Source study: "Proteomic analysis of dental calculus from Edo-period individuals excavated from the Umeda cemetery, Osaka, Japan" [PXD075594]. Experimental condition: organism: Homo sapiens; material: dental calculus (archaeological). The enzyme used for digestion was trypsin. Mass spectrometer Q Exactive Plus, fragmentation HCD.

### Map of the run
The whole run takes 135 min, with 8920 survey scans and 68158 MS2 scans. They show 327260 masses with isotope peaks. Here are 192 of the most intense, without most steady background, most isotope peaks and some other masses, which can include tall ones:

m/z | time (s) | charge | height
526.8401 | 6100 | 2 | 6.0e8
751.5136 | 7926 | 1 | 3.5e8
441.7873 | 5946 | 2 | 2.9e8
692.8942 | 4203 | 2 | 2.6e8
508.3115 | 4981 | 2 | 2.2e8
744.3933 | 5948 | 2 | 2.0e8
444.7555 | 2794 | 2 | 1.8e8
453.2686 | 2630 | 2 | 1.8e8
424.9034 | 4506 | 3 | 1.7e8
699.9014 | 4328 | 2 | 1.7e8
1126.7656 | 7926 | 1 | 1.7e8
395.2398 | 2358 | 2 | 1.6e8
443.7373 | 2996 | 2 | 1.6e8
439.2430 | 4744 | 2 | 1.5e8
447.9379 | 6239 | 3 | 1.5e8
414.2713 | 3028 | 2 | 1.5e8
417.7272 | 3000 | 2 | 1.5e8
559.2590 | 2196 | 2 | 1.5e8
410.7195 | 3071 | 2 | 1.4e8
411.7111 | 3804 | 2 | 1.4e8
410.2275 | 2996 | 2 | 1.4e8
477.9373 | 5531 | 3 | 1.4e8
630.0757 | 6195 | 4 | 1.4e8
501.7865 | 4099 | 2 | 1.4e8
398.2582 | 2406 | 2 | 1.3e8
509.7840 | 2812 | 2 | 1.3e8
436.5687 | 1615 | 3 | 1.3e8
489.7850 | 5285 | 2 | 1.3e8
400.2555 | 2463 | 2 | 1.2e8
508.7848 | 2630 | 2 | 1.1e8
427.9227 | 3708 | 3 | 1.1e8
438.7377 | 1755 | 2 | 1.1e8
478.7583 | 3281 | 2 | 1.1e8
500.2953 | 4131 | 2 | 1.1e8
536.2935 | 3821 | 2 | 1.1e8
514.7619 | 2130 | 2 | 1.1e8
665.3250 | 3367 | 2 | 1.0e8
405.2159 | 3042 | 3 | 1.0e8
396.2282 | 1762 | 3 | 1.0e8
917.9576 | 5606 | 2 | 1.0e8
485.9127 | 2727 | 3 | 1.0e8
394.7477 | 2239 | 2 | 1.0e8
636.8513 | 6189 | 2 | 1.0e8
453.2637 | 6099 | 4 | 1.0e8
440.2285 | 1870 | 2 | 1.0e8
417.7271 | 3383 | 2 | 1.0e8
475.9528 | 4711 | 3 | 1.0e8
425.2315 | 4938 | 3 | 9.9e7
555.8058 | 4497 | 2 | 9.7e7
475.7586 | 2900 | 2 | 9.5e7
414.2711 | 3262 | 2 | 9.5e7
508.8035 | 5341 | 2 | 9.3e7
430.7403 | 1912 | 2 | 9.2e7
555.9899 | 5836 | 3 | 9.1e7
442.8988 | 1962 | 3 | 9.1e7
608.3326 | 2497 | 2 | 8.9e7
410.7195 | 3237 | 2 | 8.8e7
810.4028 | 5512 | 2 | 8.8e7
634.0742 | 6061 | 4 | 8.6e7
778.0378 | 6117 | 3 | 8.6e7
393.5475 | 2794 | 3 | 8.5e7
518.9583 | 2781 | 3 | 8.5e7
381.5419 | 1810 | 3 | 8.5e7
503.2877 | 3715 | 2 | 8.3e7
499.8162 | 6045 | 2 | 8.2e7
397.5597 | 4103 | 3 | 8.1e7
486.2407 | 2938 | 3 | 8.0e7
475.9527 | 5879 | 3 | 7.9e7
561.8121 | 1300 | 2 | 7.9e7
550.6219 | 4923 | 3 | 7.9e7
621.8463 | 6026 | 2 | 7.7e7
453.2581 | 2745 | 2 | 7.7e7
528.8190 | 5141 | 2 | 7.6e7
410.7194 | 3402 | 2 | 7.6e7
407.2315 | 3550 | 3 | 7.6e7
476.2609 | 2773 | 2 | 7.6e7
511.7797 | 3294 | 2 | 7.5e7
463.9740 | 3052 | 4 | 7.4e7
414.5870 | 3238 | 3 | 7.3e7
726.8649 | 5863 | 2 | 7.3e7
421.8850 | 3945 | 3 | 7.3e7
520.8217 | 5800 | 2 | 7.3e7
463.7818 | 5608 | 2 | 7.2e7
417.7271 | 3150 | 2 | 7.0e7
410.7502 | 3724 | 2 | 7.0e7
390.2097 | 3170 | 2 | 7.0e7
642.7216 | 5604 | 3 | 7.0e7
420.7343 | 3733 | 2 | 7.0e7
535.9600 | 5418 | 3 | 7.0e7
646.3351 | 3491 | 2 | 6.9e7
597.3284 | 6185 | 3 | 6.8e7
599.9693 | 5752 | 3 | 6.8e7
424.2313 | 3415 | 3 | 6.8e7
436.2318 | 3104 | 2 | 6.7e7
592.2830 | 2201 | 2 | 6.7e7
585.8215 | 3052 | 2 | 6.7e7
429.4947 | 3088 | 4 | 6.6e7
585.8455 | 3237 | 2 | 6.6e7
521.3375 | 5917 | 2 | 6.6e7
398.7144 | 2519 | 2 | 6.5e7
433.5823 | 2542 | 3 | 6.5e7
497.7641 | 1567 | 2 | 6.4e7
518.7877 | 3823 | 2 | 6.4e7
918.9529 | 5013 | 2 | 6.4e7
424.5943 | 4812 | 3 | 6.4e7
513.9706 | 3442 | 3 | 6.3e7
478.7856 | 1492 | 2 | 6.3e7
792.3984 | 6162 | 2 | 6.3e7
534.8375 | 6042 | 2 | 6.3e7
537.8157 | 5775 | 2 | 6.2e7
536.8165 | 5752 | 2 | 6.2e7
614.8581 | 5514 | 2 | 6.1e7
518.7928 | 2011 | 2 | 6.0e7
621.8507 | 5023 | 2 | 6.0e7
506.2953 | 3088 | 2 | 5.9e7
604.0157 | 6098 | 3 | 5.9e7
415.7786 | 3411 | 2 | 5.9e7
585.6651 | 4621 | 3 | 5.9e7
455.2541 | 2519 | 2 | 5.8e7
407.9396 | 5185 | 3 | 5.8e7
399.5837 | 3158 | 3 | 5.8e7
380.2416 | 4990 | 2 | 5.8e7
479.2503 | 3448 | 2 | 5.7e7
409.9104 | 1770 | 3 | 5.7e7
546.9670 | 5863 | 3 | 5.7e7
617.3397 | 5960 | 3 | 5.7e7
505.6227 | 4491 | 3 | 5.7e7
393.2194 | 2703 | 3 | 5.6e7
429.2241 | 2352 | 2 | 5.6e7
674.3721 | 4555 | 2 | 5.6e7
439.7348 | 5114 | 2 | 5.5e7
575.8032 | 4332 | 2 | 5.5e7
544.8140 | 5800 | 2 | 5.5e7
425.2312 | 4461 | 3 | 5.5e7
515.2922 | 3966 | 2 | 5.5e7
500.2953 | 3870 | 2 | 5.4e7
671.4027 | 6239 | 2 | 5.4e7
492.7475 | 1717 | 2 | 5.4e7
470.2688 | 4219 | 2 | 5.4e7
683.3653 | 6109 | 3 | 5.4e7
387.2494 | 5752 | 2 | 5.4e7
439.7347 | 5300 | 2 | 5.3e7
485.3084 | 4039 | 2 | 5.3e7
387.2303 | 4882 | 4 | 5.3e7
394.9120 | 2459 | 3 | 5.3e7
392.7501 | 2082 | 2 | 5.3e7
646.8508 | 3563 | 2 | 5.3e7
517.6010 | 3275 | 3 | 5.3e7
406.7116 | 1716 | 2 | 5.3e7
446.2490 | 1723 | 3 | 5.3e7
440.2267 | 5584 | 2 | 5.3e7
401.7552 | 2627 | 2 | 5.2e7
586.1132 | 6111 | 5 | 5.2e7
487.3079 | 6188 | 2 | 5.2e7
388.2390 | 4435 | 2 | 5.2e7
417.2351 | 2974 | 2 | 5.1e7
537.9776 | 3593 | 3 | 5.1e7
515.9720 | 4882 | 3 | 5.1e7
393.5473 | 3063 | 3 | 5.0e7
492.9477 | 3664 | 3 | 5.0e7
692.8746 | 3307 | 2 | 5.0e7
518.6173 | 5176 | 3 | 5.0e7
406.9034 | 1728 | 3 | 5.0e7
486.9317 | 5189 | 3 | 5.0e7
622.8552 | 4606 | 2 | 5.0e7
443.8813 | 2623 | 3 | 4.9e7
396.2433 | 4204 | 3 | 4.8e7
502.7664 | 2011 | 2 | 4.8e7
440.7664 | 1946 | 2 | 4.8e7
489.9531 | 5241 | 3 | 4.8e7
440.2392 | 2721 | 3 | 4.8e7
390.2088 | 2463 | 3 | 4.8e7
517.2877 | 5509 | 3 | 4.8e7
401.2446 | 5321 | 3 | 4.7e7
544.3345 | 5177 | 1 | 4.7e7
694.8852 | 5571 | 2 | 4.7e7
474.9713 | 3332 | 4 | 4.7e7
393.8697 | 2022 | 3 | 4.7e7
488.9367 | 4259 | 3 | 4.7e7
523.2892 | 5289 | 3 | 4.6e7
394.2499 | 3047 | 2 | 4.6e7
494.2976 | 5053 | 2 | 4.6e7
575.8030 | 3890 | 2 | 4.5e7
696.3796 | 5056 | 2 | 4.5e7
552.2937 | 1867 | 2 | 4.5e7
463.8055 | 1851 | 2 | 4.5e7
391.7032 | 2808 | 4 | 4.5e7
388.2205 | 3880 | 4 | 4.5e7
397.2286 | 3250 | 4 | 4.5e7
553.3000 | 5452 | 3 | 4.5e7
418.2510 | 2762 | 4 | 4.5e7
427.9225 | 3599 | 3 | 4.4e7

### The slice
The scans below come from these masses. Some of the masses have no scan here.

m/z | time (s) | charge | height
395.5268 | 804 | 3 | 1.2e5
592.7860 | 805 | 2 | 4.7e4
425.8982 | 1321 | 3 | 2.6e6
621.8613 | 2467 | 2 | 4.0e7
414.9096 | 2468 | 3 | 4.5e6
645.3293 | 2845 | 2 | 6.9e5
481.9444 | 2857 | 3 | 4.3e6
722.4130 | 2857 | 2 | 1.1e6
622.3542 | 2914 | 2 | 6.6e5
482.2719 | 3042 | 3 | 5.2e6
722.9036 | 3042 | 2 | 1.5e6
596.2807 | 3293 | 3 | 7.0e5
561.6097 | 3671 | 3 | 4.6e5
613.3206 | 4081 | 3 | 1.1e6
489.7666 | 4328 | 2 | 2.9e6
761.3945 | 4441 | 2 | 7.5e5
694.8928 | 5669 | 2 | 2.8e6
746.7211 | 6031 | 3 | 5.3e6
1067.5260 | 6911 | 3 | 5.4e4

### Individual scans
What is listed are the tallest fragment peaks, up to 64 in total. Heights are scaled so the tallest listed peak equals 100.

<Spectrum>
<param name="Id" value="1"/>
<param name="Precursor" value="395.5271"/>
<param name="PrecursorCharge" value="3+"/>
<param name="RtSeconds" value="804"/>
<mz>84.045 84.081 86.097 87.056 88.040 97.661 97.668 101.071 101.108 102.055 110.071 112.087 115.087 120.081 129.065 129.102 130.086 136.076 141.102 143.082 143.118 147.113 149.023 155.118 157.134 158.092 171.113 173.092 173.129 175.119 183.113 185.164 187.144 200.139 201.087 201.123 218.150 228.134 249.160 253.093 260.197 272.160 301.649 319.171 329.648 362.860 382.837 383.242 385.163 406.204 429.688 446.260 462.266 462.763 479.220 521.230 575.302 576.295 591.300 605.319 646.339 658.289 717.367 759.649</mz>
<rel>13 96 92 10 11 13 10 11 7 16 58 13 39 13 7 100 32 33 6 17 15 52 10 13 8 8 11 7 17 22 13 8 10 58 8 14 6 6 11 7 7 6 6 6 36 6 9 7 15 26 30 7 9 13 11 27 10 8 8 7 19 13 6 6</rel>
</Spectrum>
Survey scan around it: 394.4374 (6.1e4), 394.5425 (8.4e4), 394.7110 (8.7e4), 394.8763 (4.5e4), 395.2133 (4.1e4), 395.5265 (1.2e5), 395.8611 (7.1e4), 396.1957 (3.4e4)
Assignments:
m/z 175.119: y1+
m/z 319.171: y3+
m/z 406.204: y4+
m/z 521.230: y5+
m/z 658.289: y6+
m/z 329.648: y6++
m/z 429.688: y8++
m/z 479.220: y9++
m/z 228.134: b2+
m/z 158.092: y1-NH3+
m/z 385.163: y7-H2O++
m/z 87.056: a1+
m/z 200.139: a2+
m/z 84.045: immonium E-H2O
m/z 86.097: immonium L/I
m/z 102.055: immonium E
m/z 110.071: immonium H
m/z 112.087: immonium R-NH3
Putative peptide: NIVAEHN[Deamidated]SGSR
Certainty: very high, 99%
Close rivals: nothing close

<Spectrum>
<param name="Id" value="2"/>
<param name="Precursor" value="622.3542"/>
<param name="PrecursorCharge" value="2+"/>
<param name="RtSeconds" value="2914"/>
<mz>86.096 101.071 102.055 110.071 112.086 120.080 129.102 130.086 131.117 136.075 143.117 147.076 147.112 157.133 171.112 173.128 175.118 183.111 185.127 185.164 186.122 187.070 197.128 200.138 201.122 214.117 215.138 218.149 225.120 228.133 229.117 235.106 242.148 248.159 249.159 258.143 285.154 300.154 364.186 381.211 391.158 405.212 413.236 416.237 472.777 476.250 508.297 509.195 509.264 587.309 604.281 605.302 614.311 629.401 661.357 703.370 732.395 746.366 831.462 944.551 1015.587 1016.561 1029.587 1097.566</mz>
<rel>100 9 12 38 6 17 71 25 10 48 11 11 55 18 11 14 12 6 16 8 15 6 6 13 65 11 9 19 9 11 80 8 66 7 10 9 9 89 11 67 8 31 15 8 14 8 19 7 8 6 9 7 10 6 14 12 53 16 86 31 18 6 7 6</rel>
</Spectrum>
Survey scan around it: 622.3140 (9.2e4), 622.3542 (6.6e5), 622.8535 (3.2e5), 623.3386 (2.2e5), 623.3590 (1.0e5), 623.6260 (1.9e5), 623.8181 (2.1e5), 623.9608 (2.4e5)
Assignments:
m/z 147.112: y1+
m/z 661.357: y6+
m/z 732.395: y7+
m/z 831.462: y8+
m/z 416.237: y8++
m/z 944.551: y9+
m/z 472.777: y9++
m/z 1015.587: y10+
m/z 508.297: y10++
m/z 229.117: b2+
m/z 300.154: b3+
m/z 413.236: b4+
m/z 129.102: y1-H2O+
m/z 130.086: y1-NH3+
m/z 258.143: y2-H2O+
m/z 201.122: a2+
m/z 143.117: internal-VA-CO
m/z 157.133: internal-LA-CO
m/z 171.112: internal-VA
m/z 185.127: internal-LA
m/z 86.096: immonium L/I
m/z 102.055: immonium E
m/z 112.086: immonium R-NH3
Putative peptide: N[Deamidated]LAIVATRGAEK
Certainty: high, 95%
Close rivals: nothing close

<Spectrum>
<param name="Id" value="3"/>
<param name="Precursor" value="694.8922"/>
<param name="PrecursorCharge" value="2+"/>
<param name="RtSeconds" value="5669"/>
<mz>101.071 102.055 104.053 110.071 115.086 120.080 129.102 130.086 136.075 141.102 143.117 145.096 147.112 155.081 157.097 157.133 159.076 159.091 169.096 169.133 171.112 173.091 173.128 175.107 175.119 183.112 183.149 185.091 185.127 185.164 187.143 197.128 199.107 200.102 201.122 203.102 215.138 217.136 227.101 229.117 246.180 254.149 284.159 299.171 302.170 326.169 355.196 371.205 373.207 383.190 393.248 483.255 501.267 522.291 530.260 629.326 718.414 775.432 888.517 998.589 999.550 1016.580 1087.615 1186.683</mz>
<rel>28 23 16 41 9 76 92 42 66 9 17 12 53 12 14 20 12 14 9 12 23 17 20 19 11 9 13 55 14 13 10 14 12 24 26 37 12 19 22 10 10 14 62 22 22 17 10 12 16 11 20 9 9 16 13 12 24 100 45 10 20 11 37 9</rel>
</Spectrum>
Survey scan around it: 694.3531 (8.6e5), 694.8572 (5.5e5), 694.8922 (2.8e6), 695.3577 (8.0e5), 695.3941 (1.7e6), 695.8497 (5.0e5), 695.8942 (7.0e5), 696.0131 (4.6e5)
Assignments:
m/z 147.112: y1+
m/z 246.180: y2+
m/z 393.248: y3+
m/z 522.291: y4+
m/z 718.414: y6+
m/z 775.432: y7+
m/z 888.517: y8+
m/z 1016.580: y9+
m/z 1087.615: y10+
m/z 1186.683: y11+
m/z 203.102: b2+
m/z 302.170: b3+
m/z 373.207: b4+
m/z 501.267: b5+
m/z 129.102: y1-H2O+
m/z 130.086: y1-NH3+
m/z 999.550: y9-NH3+
m/z 185.091: b2-H2O+
m/z 284.159: b3-H2O+
m/z 355.196: b4-H2O+
m/z 483.255: b5-H2O+
m/z 175.107: a2+
m/z 143.117: internal-VA-CO
m/z 155.081: internal-GP
m/z 169.133: internal-PV-CO
m/z 171.112: internal-VA
m/z 173.128: internal-TV-CO
m/z 183.112: internal-TV-H2O
m/z 197.128: internal-PV
m/z 200.102: internal-AQ
m/z 201.122: internal-TV
m/z 229.117: internal-VE
m/z 254.149: internal-GPV
m/z 299.171: internal-VAQ
m/z 326.169: internal-PVE
m/z 383.190: internal-GPVE
m/z 101.071: immonium Q
m/z 102.055: immonium E
m/z 120.080: immonium F
Putative peptide: TTVAQIGPVEFVK
Certainty: very high, 99%
Close rivals: nothing close

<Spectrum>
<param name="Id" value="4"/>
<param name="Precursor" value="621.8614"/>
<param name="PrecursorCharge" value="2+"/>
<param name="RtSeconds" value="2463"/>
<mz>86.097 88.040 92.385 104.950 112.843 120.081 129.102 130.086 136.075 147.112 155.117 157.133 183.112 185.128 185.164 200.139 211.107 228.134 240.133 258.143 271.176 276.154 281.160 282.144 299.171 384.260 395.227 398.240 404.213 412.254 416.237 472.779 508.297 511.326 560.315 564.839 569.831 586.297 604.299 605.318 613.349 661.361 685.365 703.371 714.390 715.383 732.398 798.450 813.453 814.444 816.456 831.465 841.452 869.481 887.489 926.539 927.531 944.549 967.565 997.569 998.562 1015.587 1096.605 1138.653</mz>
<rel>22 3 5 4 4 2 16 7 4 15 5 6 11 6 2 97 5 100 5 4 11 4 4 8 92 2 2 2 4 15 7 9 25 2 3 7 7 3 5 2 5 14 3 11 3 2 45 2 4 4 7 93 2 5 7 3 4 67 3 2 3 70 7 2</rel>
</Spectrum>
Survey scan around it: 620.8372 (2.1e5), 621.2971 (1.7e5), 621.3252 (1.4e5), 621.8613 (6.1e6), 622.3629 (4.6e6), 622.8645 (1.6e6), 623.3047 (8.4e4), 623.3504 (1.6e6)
Compared with scan 2, this peptide measures about 0.99 Da lighter. Shared peaks include that scan's y6+, y7+, y8+, y8++, y9+, y9++, y10+ and y10++. Moved by the same mass: scan 2's b2+ to 228.134, b3+ to 299.171, b4+ to 412.254.
Assignments:
m/z 147.112: y1+
m/z 276.154: y2+
m/z 404.213: y4+
m/z 560.315: y5+
m/z 661.361: y6+
m/z 732.398: y7+
m/z 831.465: y8+
m/z 416.237: y8++
m/z 944.549: y9+
m/z 472.779: y9++
m/z 1015.587: y10+
m/z 508.297: y10++
m/z 564.839: y11++
m/z 228.134: b2+
m/z 299.171: b3+
m/z 412.254: b4+
m/z 511.326: b5+
m/z 967.565: b10+
m/z 1096.605: b11+
m/z 129.102: y1-H2O+
m/z 130.086: y1-NH3+
m/z 258.143: y2-H2O+
m/z 714.390: y7-H2O+
m/z 813.453: y8-H2O+
m/z 814.444: y8-NH3+
m/z 926.539: y9-H2O+
m/z 927.531: y9-NH3+
m/z 997.569: y10-H2O+
m/z 998.562: y10-NH3+
m/z 211.107: b2-NH3+
m/z 281.160: b3-H2O+
m/z 282.144: b3-NH3+
m/z 395.227: b4-NH3+
m/z 200.139: a2+
m/z 271.176: a3+
m/z 384.260: a4+
m/z 613.349: precursor-NH3++
m/z 157.133: internal-LA-CO
m/z 185.128: internal-LA
m/z 86.097: immonium L/I
Putative peptide: NLAIVATRGAEK
Certainty: very high, 99%
Close rivals: nothing close

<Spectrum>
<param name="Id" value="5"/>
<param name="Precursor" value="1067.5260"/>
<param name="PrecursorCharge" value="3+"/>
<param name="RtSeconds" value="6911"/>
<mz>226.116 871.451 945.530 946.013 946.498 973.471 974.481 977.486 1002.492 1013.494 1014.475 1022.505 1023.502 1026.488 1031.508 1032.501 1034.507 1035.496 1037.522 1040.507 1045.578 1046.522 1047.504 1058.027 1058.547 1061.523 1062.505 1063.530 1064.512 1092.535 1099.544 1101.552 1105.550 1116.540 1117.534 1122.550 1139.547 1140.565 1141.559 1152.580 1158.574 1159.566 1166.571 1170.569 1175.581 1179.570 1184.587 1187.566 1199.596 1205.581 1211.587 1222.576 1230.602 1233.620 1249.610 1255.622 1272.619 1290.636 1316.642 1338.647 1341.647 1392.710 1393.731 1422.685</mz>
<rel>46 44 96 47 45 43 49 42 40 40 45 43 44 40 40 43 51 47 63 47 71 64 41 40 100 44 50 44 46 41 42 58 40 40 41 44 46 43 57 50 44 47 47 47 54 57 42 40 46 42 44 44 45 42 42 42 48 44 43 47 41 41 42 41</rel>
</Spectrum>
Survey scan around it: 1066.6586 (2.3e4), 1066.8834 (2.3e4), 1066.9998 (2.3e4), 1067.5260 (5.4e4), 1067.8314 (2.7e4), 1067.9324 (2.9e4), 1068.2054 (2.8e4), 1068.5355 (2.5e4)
Assignments: none made
Putative peptide: no reliable match

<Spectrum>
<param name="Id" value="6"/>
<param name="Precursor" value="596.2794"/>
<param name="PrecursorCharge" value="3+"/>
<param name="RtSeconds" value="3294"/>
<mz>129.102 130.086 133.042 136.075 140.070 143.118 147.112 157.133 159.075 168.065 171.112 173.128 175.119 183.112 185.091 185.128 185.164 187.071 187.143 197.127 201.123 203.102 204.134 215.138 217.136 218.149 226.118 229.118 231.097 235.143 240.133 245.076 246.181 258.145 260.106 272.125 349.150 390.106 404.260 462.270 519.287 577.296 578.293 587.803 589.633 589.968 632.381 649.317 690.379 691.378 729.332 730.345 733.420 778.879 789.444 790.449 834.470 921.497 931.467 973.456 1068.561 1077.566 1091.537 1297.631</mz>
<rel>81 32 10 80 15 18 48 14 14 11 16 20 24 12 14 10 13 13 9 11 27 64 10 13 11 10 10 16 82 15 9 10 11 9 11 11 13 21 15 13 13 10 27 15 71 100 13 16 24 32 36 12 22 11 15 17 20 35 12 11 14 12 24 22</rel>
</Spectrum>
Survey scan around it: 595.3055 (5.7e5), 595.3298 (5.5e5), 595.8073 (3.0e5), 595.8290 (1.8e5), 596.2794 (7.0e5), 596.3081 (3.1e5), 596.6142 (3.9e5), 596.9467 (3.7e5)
Assignments:
m/z 147.112: y1+
m/z 404.260: y3+
m/z 519.287: y4+
m/z 632.381: y5+
m/z 733.420: y6+
m/z 834.470: y7+
m/z 921.497: y8+
m/z 1068.561: y9+
m/z 1297.631: y12+
m/z 649.317: y12++
m/z 729.332: y13++
m/z 778.879: y14++
m/z 231.097: b2+
m/z 129.102: y1-H2O+
m/z 130.086: y1-NH3+
m/z 203.102: a2+
m/z 390.106: internal-C[Carbamidomethyl]GGD
m/z 133.042: immonium C(cam)
Putative peptide: TEVC[Carbamidomethyl]GGDFSTTIDRTK
Certainty: very high, 99%
Close rivals: nothing close

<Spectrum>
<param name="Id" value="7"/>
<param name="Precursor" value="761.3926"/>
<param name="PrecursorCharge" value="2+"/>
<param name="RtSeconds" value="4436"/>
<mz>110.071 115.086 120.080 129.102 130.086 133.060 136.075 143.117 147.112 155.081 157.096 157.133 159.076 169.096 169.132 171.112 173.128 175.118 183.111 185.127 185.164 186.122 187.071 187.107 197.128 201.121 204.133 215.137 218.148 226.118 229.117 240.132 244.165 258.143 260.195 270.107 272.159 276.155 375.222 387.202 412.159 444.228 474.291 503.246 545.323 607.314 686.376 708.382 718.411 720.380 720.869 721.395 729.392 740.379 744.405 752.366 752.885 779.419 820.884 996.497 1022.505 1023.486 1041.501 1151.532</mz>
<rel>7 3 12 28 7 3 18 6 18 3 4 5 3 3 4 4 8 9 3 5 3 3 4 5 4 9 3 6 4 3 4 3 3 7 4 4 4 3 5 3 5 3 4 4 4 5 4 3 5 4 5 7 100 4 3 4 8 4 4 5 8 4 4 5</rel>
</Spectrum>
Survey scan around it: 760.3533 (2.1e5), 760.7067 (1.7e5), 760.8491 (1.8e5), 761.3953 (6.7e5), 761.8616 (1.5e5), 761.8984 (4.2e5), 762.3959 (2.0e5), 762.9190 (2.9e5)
Assignments:
m/z 147.112: y1+
m/z 276.155: y2+
m/z 375.222: y3+
m/z 474.291: y4+
m/z 545.323: y5+
m/z 708.382: y6+
m/z 779.419: y7+
m/z 1022.505: y9+
m/z 1151.532: y10+
m/z 157.096: b2+
m/z 130.086: y1-NH3+
m/z 258.143: y2-H2O+
m/z 503.246: y9-NH3++
m/z 129.102: a2+
m/z 752.885: precursor-NH3++
m/z 272.159: internal-GLT
m/z 136.075: immonium Y
Putative peptide: VGLTEDQAYAVVEK
Certainty: very high, 99%
Close rivals: nothing close

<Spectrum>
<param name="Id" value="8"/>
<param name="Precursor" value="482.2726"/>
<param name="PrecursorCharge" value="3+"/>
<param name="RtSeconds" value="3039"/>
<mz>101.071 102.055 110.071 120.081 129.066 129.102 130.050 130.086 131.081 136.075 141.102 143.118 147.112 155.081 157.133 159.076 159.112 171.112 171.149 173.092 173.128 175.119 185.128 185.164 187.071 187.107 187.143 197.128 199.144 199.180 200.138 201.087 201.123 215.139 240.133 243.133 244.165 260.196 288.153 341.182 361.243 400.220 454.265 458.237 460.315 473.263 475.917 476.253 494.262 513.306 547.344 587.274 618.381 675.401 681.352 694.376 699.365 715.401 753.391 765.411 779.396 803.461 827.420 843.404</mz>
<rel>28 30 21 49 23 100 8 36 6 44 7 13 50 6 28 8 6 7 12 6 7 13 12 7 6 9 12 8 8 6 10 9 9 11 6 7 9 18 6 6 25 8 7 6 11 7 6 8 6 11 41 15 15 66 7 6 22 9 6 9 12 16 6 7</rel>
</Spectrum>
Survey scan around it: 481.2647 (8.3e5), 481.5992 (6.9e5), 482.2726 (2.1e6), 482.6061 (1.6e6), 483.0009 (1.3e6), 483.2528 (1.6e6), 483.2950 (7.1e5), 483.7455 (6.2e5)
Assignments:
m/z 147.112: y1+
m/z 260.196: y2+
m/z 547.344: y5+
m/z 618.381: y6+
m/z 675.401: y7+
m/z 803.461: y9+
m/z 200.138: b2+
m/z 400.220: b4+
m/z 513.306: b5+
m/z 699.365: b7+
m/z 827.420: b9+
m/z 129.102: y1-H2O+
m/z 130.086: y1-NH3+
m/z 215.139: y4-NH3++
m/z 458.237: y10-NH3++
m/z 681.352: b7-H2O+
m/z 341.182: b7-H2O++
m/z 288.153: internal-TVS
m/z 102.055: immonium E
Putative peptide: AKAQ[Deamidated]LEGAGATVSLK
Certainty: high, 95%
Close rivals: nothing close

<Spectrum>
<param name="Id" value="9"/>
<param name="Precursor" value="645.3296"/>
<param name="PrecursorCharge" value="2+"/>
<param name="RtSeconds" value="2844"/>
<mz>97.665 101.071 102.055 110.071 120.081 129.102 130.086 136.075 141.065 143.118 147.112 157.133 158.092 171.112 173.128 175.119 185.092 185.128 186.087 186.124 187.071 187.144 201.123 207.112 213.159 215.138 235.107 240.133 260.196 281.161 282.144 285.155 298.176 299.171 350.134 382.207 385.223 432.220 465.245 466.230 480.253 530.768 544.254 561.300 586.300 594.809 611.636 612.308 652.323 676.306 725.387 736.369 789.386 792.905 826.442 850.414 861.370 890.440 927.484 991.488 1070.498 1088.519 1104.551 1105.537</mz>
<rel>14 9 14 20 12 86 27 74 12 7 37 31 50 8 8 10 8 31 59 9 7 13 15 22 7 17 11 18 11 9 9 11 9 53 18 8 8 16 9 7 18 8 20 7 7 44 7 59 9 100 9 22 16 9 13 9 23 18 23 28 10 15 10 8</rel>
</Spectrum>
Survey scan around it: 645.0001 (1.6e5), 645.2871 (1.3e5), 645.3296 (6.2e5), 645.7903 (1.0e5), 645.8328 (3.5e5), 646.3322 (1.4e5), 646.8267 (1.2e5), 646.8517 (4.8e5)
Assignments:
m/z 432.220: y6+
m/z 676.306: y8+
m/z 789.386: y9+
m/z 890.440: y10+
m/z 991.488: y11+
m/z 186.087: b2+
m/z 299.171: b3+
m/z 612.308: y8-CH4SO+
m/z 725.387: y9-CH4SO+
m/z 826.442: y10-CH4SO+
m/z 927.484: y11-CH4SO+
m/z 281.161: b3-H2O+
m/z 282.144: b3-NH3+
m/z 382.207: b4-H2O+
m/z 158.092: a2+
m/z 544.254: internal-PM[Oxidation]GGGK
Putative peptide: NALTTLPM[Oxidation]GGGKGG
Certainty: moderate, 80%
Close rivals: NALTTLP[Oxidation]MGGGKGG (very low, 10%)

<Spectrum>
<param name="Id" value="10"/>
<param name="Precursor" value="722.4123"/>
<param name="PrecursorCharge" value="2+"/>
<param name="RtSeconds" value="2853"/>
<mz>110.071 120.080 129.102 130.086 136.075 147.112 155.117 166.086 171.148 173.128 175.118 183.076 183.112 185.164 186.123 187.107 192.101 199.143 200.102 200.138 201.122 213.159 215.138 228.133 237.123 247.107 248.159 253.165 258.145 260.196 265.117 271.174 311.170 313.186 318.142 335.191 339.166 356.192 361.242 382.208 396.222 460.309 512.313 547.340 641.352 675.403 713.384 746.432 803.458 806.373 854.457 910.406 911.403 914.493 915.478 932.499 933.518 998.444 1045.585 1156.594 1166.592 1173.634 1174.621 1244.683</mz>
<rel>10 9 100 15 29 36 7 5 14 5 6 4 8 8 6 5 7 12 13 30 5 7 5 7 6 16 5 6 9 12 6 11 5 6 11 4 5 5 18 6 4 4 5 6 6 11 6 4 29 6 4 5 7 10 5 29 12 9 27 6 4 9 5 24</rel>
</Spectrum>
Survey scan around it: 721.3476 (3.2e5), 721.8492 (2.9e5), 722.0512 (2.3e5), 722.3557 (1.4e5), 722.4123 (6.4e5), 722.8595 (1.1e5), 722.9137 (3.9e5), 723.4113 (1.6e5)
Compared with scan 8, this peptide measures about 0.99 Da lighter. Recurring here: scan 8's b2+, y1+, y2+, y5+, y7+ and y9+. Shifted by that mass: scan 8's b5+ to 512.313.
Assignments:
m/z 147.112: y1+
m/z 260.196: y2+
m/z 547.340: y5+
m/z 675.403: y7+
m/z 746.432: y8+
m/z 803.458: y9+
m/z 932.499: y10+
m/z 1045.585: y11+
m/z 1173.634: y12+
m/z 1244.683: y13+
m/z 200.138: b2+
m/z 271.174: b3+
m/z 512.313: b5+
m/z 641.352: b6+
m/z 129.102: y1-H2O+
m/z 130.086: y1-NH3+
m/z 914.493: y10-H2O+
m/z 915.478: y10-NH3+
m/z 183.112: b2-NH3+
m/z 253.165: b3-H2O+
m/z 382.208: b4-NH3+
m/z 1166.592: b13-H2O+
m/z 173.128: internal-TV-CO
m/z 187.107: internal-VS
m/z 200.102: internal-AQ
m/z 201.122: internal-TV
m/z 313.186: internal-AQL
Putative peptide: AKAQLEGAGATVSLK
Certainty: very high, 99%
Close rivals: nothing close

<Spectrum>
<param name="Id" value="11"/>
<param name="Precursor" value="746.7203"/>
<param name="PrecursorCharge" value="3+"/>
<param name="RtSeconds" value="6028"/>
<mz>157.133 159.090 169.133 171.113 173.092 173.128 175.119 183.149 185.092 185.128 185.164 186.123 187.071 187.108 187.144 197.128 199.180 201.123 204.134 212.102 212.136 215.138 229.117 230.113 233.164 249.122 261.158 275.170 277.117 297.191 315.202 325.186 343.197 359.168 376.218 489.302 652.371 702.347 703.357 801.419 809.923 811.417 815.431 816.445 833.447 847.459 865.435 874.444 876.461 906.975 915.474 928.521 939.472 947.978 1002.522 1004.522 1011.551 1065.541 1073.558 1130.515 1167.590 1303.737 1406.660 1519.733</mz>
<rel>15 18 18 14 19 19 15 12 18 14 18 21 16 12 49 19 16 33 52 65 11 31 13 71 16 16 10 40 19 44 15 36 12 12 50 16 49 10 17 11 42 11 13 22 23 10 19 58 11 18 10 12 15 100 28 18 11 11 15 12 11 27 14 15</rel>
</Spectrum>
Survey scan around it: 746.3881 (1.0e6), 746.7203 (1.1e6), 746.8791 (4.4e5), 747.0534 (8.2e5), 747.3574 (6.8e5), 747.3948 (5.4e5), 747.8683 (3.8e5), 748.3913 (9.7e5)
Assignments:
m/z 204.134: y2+
m/z 275.170: y3+
m/z 376.218: y4+
m/z 489.302: y5+
m/z 1303.737: y12+
m/z 652.371: y12++
m/z 809.923: y15++
m/z 874.444: y16++
m/z 947.978: y17++
m/z 1004.522: y18++
m/z 230.113: b3+
m/z 343.197: b4+
m/z 186.123: y2-H2O+
m/z 187.108: y2-NH3+
m/z 865.435: y16-H2O++
m/z 939.472: y17-NH3++
m/z 212.102: b3-H2O+
m/z 325.186: b4-H2O+
m/z 315.202: a4+
m/z 173.092: internal-AT
m/z 187.071: internal-EG
m/z 187.144: internal-TI-CO
m/z 197.128: internal-TI-H2O
m/z 215.138: internal-TI
m/z 233.164: internal-IF-CO
m/z 249.122: internal-FE-CO
m/z 261.158: internal-IF
m/z 277.117: internal-FE
Putative peptide: GATIFEEGEPGDRLYIITAGK isolated at M+1
Certainty: high, 90%
Close rivals: nothing close

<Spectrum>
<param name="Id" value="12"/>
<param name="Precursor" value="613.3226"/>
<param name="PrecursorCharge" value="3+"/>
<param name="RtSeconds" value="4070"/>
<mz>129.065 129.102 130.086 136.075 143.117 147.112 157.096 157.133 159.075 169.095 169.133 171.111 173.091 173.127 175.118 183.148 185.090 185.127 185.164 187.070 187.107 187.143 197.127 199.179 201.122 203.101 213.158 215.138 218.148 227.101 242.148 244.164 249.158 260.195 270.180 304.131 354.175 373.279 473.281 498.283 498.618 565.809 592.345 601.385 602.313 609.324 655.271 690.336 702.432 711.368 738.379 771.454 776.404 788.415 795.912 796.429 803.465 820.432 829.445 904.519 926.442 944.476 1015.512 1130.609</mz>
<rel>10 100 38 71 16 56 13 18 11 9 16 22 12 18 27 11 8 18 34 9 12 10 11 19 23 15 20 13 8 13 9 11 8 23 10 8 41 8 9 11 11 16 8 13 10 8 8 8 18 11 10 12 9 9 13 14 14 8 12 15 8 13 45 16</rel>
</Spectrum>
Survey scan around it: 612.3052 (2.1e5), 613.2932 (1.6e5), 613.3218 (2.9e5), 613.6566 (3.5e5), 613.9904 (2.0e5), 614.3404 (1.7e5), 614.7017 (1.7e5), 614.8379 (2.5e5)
Assignments:
m/z 147.112: y1+
m/z 260.195: y2+
m/z 803.465: y8+
m/z 904.519: y9+
m/z 1130.609: y11+
m/z 565.809: y11++
m/z 609.324: y12++
m/z 711.368: y14++
m/z 171.111: b2+
m/z 270.180: b3+
m/z 129.102: y1-H2O+
m/z 130.086: y1-NH3+
m/z 143.117: a2+
m/z 304.131: internal-GVM[Oxidation]
Putative peptide: IGVM[Oxidation]FGSPETTTGGRALK
Certainty: very high, 99%
Close rivals: nothing close

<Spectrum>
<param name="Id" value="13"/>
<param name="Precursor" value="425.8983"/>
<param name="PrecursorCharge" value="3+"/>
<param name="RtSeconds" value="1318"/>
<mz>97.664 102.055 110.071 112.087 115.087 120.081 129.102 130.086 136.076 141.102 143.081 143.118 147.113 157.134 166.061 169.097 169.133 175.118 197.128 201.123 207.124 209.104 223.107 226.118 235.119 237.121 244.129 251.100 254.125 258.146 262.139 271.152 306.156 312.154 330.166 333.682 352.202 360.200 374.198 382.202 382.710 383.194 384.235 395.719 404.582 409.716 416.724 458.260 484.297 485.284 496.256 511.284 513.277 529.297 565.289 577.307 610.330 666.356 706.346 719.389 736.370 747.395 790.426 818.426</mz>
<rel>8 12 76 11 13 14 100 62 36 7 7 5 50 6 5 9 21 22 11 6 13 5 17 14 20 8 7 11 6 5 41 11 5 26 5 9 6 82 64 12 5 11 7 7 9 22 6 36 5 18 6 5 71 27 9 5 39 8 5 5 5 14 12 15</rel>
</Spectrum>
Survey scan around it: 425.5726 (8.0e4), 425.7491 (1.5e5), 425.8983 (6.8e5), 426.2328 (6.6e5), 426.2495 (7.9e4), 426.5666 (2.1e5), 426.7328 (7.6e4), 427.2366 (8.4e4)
Assignments:
m/z 147.113: y1+
m/z 262.139: y2+
m/z 458.260: y4+
m/z 529.297: y5+
m/z 666.356: y6+
m/z 333.682: y6++
m/z 271.152: b2+
m/z 384.235: b3+
m/z 513.277: b4+
m/z 610.330: b5+
m/z 747.395: b6+
m/z 374.198: b6++
m/z 818.426: b7+
m/z 409.716: b7++
m/z 565.289: b10++
m/z 129.102: y1-H2O+
m/z 130.086: y1-NH3+
m/z 244.129: y2-H2O+
m/z 511.284: y5-H2O+
m/z 254.125: b2-NH3+
m/z 496.256: b4-NH3+
m/z 485.284: a4+
m/z 719.389: a6+
m/z 790.426: a7+
m/z 141.102: internal-AP-CO
m/z 169.097: internal-AP
m/z 169.133: internal-PV-CO
m/z 197.128: internal-PV
m/z 207.124: internal-PH-CO
m/z 209.104: internal-HA
m/z 235.119: internal-PH
m/z 306.156: internal-PHA
m/z 312.154: internal-PVD
m/z 383.194: internal-APVD
m/z 102.055: immonium E
m/z 110.071: immonium H
m/z 112.087: immonium R-NH3
Putative peptide: NRIEPHAPVDK
Certainty: very high, 99%
Close rivals: nothing close

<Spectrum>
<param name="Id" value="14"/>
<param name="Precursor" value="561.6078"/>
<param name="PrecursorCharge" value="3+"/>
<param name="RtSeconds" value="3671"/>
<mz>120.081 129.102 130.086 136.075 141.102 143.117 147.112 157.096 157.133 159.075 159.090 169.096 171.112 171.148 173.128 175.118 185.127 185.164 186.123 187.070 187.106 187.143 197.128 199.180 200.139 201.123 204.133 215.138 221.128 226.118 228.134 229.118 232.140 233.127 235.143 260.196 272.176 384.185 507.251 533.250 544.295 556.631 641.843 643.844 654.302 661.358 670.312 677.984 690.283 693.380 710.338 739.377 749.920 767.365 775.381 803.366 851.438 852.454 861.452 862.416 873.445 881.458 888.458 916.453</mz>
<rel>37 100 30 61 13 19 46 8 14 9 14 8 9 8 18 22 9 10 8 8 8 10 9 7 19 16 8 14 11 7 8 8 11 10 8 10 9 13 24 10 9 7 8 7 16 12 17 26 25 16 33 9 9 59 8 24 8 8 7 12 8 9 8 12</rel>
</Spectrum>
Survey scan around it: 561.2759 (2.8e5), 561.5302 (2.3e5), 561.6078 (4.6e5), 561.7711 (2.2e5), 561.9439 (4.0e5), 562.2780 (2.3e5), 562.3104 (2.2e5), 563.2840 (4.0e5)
Assignments:
m/z 175.118: y1+
m/z 507.251: y5+
m/z 670.312: y6+
m/z 767.365: y7+
m/z 384.185: y7++
m/z 187.070: b2+
m/z 690.283: b6+
m/z 803.366: b7+
m/z 916.453: b8+
m/z 775.381: y14-H2O++
m/z 852.454: b8-CH4SO+
m/z 159.075: a2+
m/z 888.458: a8+
m/z 136.075: immonium Y
Putative peptide: N[Deamidated]AREM[Oxidation]ALLPYSSSAR
Certainty: very high, 98%
Close rivals: nothing close

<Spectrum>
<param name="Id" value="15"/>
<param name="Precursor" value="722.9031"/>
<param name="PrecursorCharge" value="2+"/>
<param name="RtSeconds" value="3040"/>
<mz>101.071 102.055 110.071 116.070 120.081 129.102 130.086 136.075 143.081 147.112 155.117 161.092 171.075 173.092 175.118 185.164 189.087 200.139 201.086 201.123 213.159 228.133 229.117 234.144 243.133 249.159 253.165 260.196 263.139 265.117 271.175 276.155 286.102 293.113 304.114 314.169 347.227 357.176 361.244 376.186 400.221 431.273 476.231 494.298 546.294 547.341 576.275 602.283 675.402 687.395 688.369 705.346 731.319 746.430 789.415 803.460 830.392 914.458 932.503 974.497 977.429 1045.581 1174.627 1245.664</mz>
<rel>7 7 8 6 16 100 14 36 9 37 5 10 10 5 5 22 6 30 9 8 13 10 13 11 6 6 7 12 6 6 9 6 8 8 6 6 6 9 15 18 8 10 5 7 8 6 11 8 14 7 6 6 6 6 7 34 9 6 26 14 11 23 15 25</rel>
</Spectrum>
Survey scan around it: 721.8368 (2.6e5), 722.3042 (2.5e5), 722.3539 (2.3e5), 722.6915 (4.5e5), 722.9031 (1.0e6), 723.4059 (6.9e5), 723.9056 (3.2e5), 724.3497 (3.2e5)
The same neutral mass as scan 8, in a different charge state and at about the same time. Shared peaks include scan 8's b2+, b4+, y1+, y2+, y5+, y7+ and y9+.
Assignments:
m/z 147.112: y1+
m/z 260.196: y2+
m/z 347.227: y3+
m/z 547.341: y5+
m/z 675.402: y7+
m/z 803.460: y9+
m/z 932.503: y10+
m/z 1045.581: y11+
m/z 1174.627: y12+
m/z 1245.664: y13+
m/z 200.139: b2+
m/z 271.175: b3+
m/z 400.221: b4+
m/z 129.102: y1-H2O+
m/z 130.086: y1-NH3+
m/z 253.165: b3-H2O+
m/z 314.169: internal-AQ[Deamidated]L
m/z 102.055: immonium E
Putative peptide: AKAQ[Deamidated]LEGAGATVSLK
Certainty: very high, 99%
Close rivals: nothing close

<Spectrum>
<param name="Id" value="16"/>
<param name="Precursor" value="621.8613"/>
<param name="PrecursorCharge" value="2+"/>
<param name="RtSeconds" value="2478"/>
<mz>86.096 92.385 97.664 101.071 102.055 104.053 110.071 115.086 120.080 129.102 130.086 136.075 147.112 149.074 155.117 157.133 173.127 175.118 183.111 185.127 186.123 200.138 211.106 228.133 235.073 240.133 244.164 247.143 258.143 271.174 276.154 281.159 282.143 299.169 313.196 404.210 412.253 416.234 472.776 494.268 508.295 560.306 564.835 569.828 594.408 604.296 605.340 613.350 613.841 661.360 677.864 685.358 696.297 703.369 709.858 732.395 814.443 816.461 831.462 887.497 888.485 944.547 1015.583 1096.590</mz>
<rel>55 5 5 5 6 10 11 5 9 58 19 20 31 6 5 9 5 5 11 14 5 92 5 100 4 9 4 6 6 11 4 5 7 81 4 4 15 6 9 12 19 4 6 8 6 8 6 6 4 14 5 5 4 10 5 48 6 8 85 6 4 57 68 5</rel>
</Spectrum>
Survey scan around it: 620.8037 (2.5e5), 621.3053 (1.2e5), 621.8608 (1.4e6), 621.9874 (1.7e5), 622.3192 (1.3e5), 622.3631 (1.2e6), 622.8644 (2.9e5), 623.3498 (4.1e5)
The same precursor as scan 4 and at about the same time. Shared peaks include that scan's y7+, y8+, y8++, y9+, y9++, y10+, y10++ and y11++.
Assignments:
m/z 147.112: y1+
m/z 276.154: y2+
m/z 404.210: y4+
m/z 560.306: y5+
m/z 661.360: y6+
m/z 732.395: y7+
m/z 831.462: y8+
m/z 416.234: y8++
m/z 944.547: y9+
m/z 472.776: y9++
m/z 1015.583: y10+
m/z 508.295: y10++
m/z 564.835: y11++
m/z 228.133: b2+
m/z 299.169: b3+
m/z 412.253: b4+
m/z 129.102: y1-H2O+
m/z 130.086: y1-NH3+
m/z 258.143: y2-H2O+
m/z 814.443: y8-NH3+
m/z 211.106: b2-NH3+
m/z 281.159: b3-H2O+
m/z 282.143: b3-NH3+
m/z 200.138: a2+
m/z 271.174: a3+
m/z 613.350: precursor-NH3++
m/z 157.133: internal-LA-CO
m/z 185.127: internal-LA
m/z 86.096: immonium L/I
m/z 102.055: immonium E
Putative peptide: NLAIVATRGAEK
Certainty: very high, 99%
Close rivals: nothing close

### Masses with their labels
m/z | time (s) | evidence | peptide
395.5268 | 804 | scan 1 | NIVAEHN[Deamidated]SGSR
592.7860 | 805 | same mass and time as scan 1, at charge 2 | NIVAEHN[Deamidated]SGSR
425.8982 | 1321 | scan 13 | NRIEPHAPVDK
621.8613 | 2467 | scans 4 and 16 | NLAIVATRGAEK
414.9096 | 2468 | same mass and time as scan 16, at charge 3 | NLAIVATRGAEK
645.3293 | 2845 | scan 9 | NALTTLPM[Oxidation]GGGKGG (site uncertain)
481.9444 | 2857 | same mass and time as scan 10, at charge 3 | AKAQLEGAGATVSLK
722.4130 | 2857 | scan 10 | AKAQLEGAGATVSLK
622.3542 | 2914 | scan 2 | N[Deamidated]LAIVATRGAEK
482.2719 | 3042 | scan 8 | AKAQ[Deamidated]LEGAGATVSLK
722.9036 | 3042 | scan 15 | AKAQ[Deamidated]LEGAGATVSLK
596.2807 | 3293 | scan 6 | TEVC[Carbamidomethyl]GGDFSTTIDRTK
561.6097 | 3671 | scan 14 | N[Deamidated]AREM[Oxidation]ALLPYSSSAR
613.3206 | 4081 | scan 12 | IGVM[Oxidation]FGSPETTTGGRALK
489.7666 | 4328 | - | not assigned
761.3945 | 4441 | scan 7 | VGLTEDQAYAVVEK
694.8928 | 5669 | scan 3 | TTVAQIGPVEFVK
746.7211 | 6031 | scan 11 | GATIFEEGEPGDRLYIITAGK isolated at M+1
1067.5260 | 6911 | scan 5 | not assigned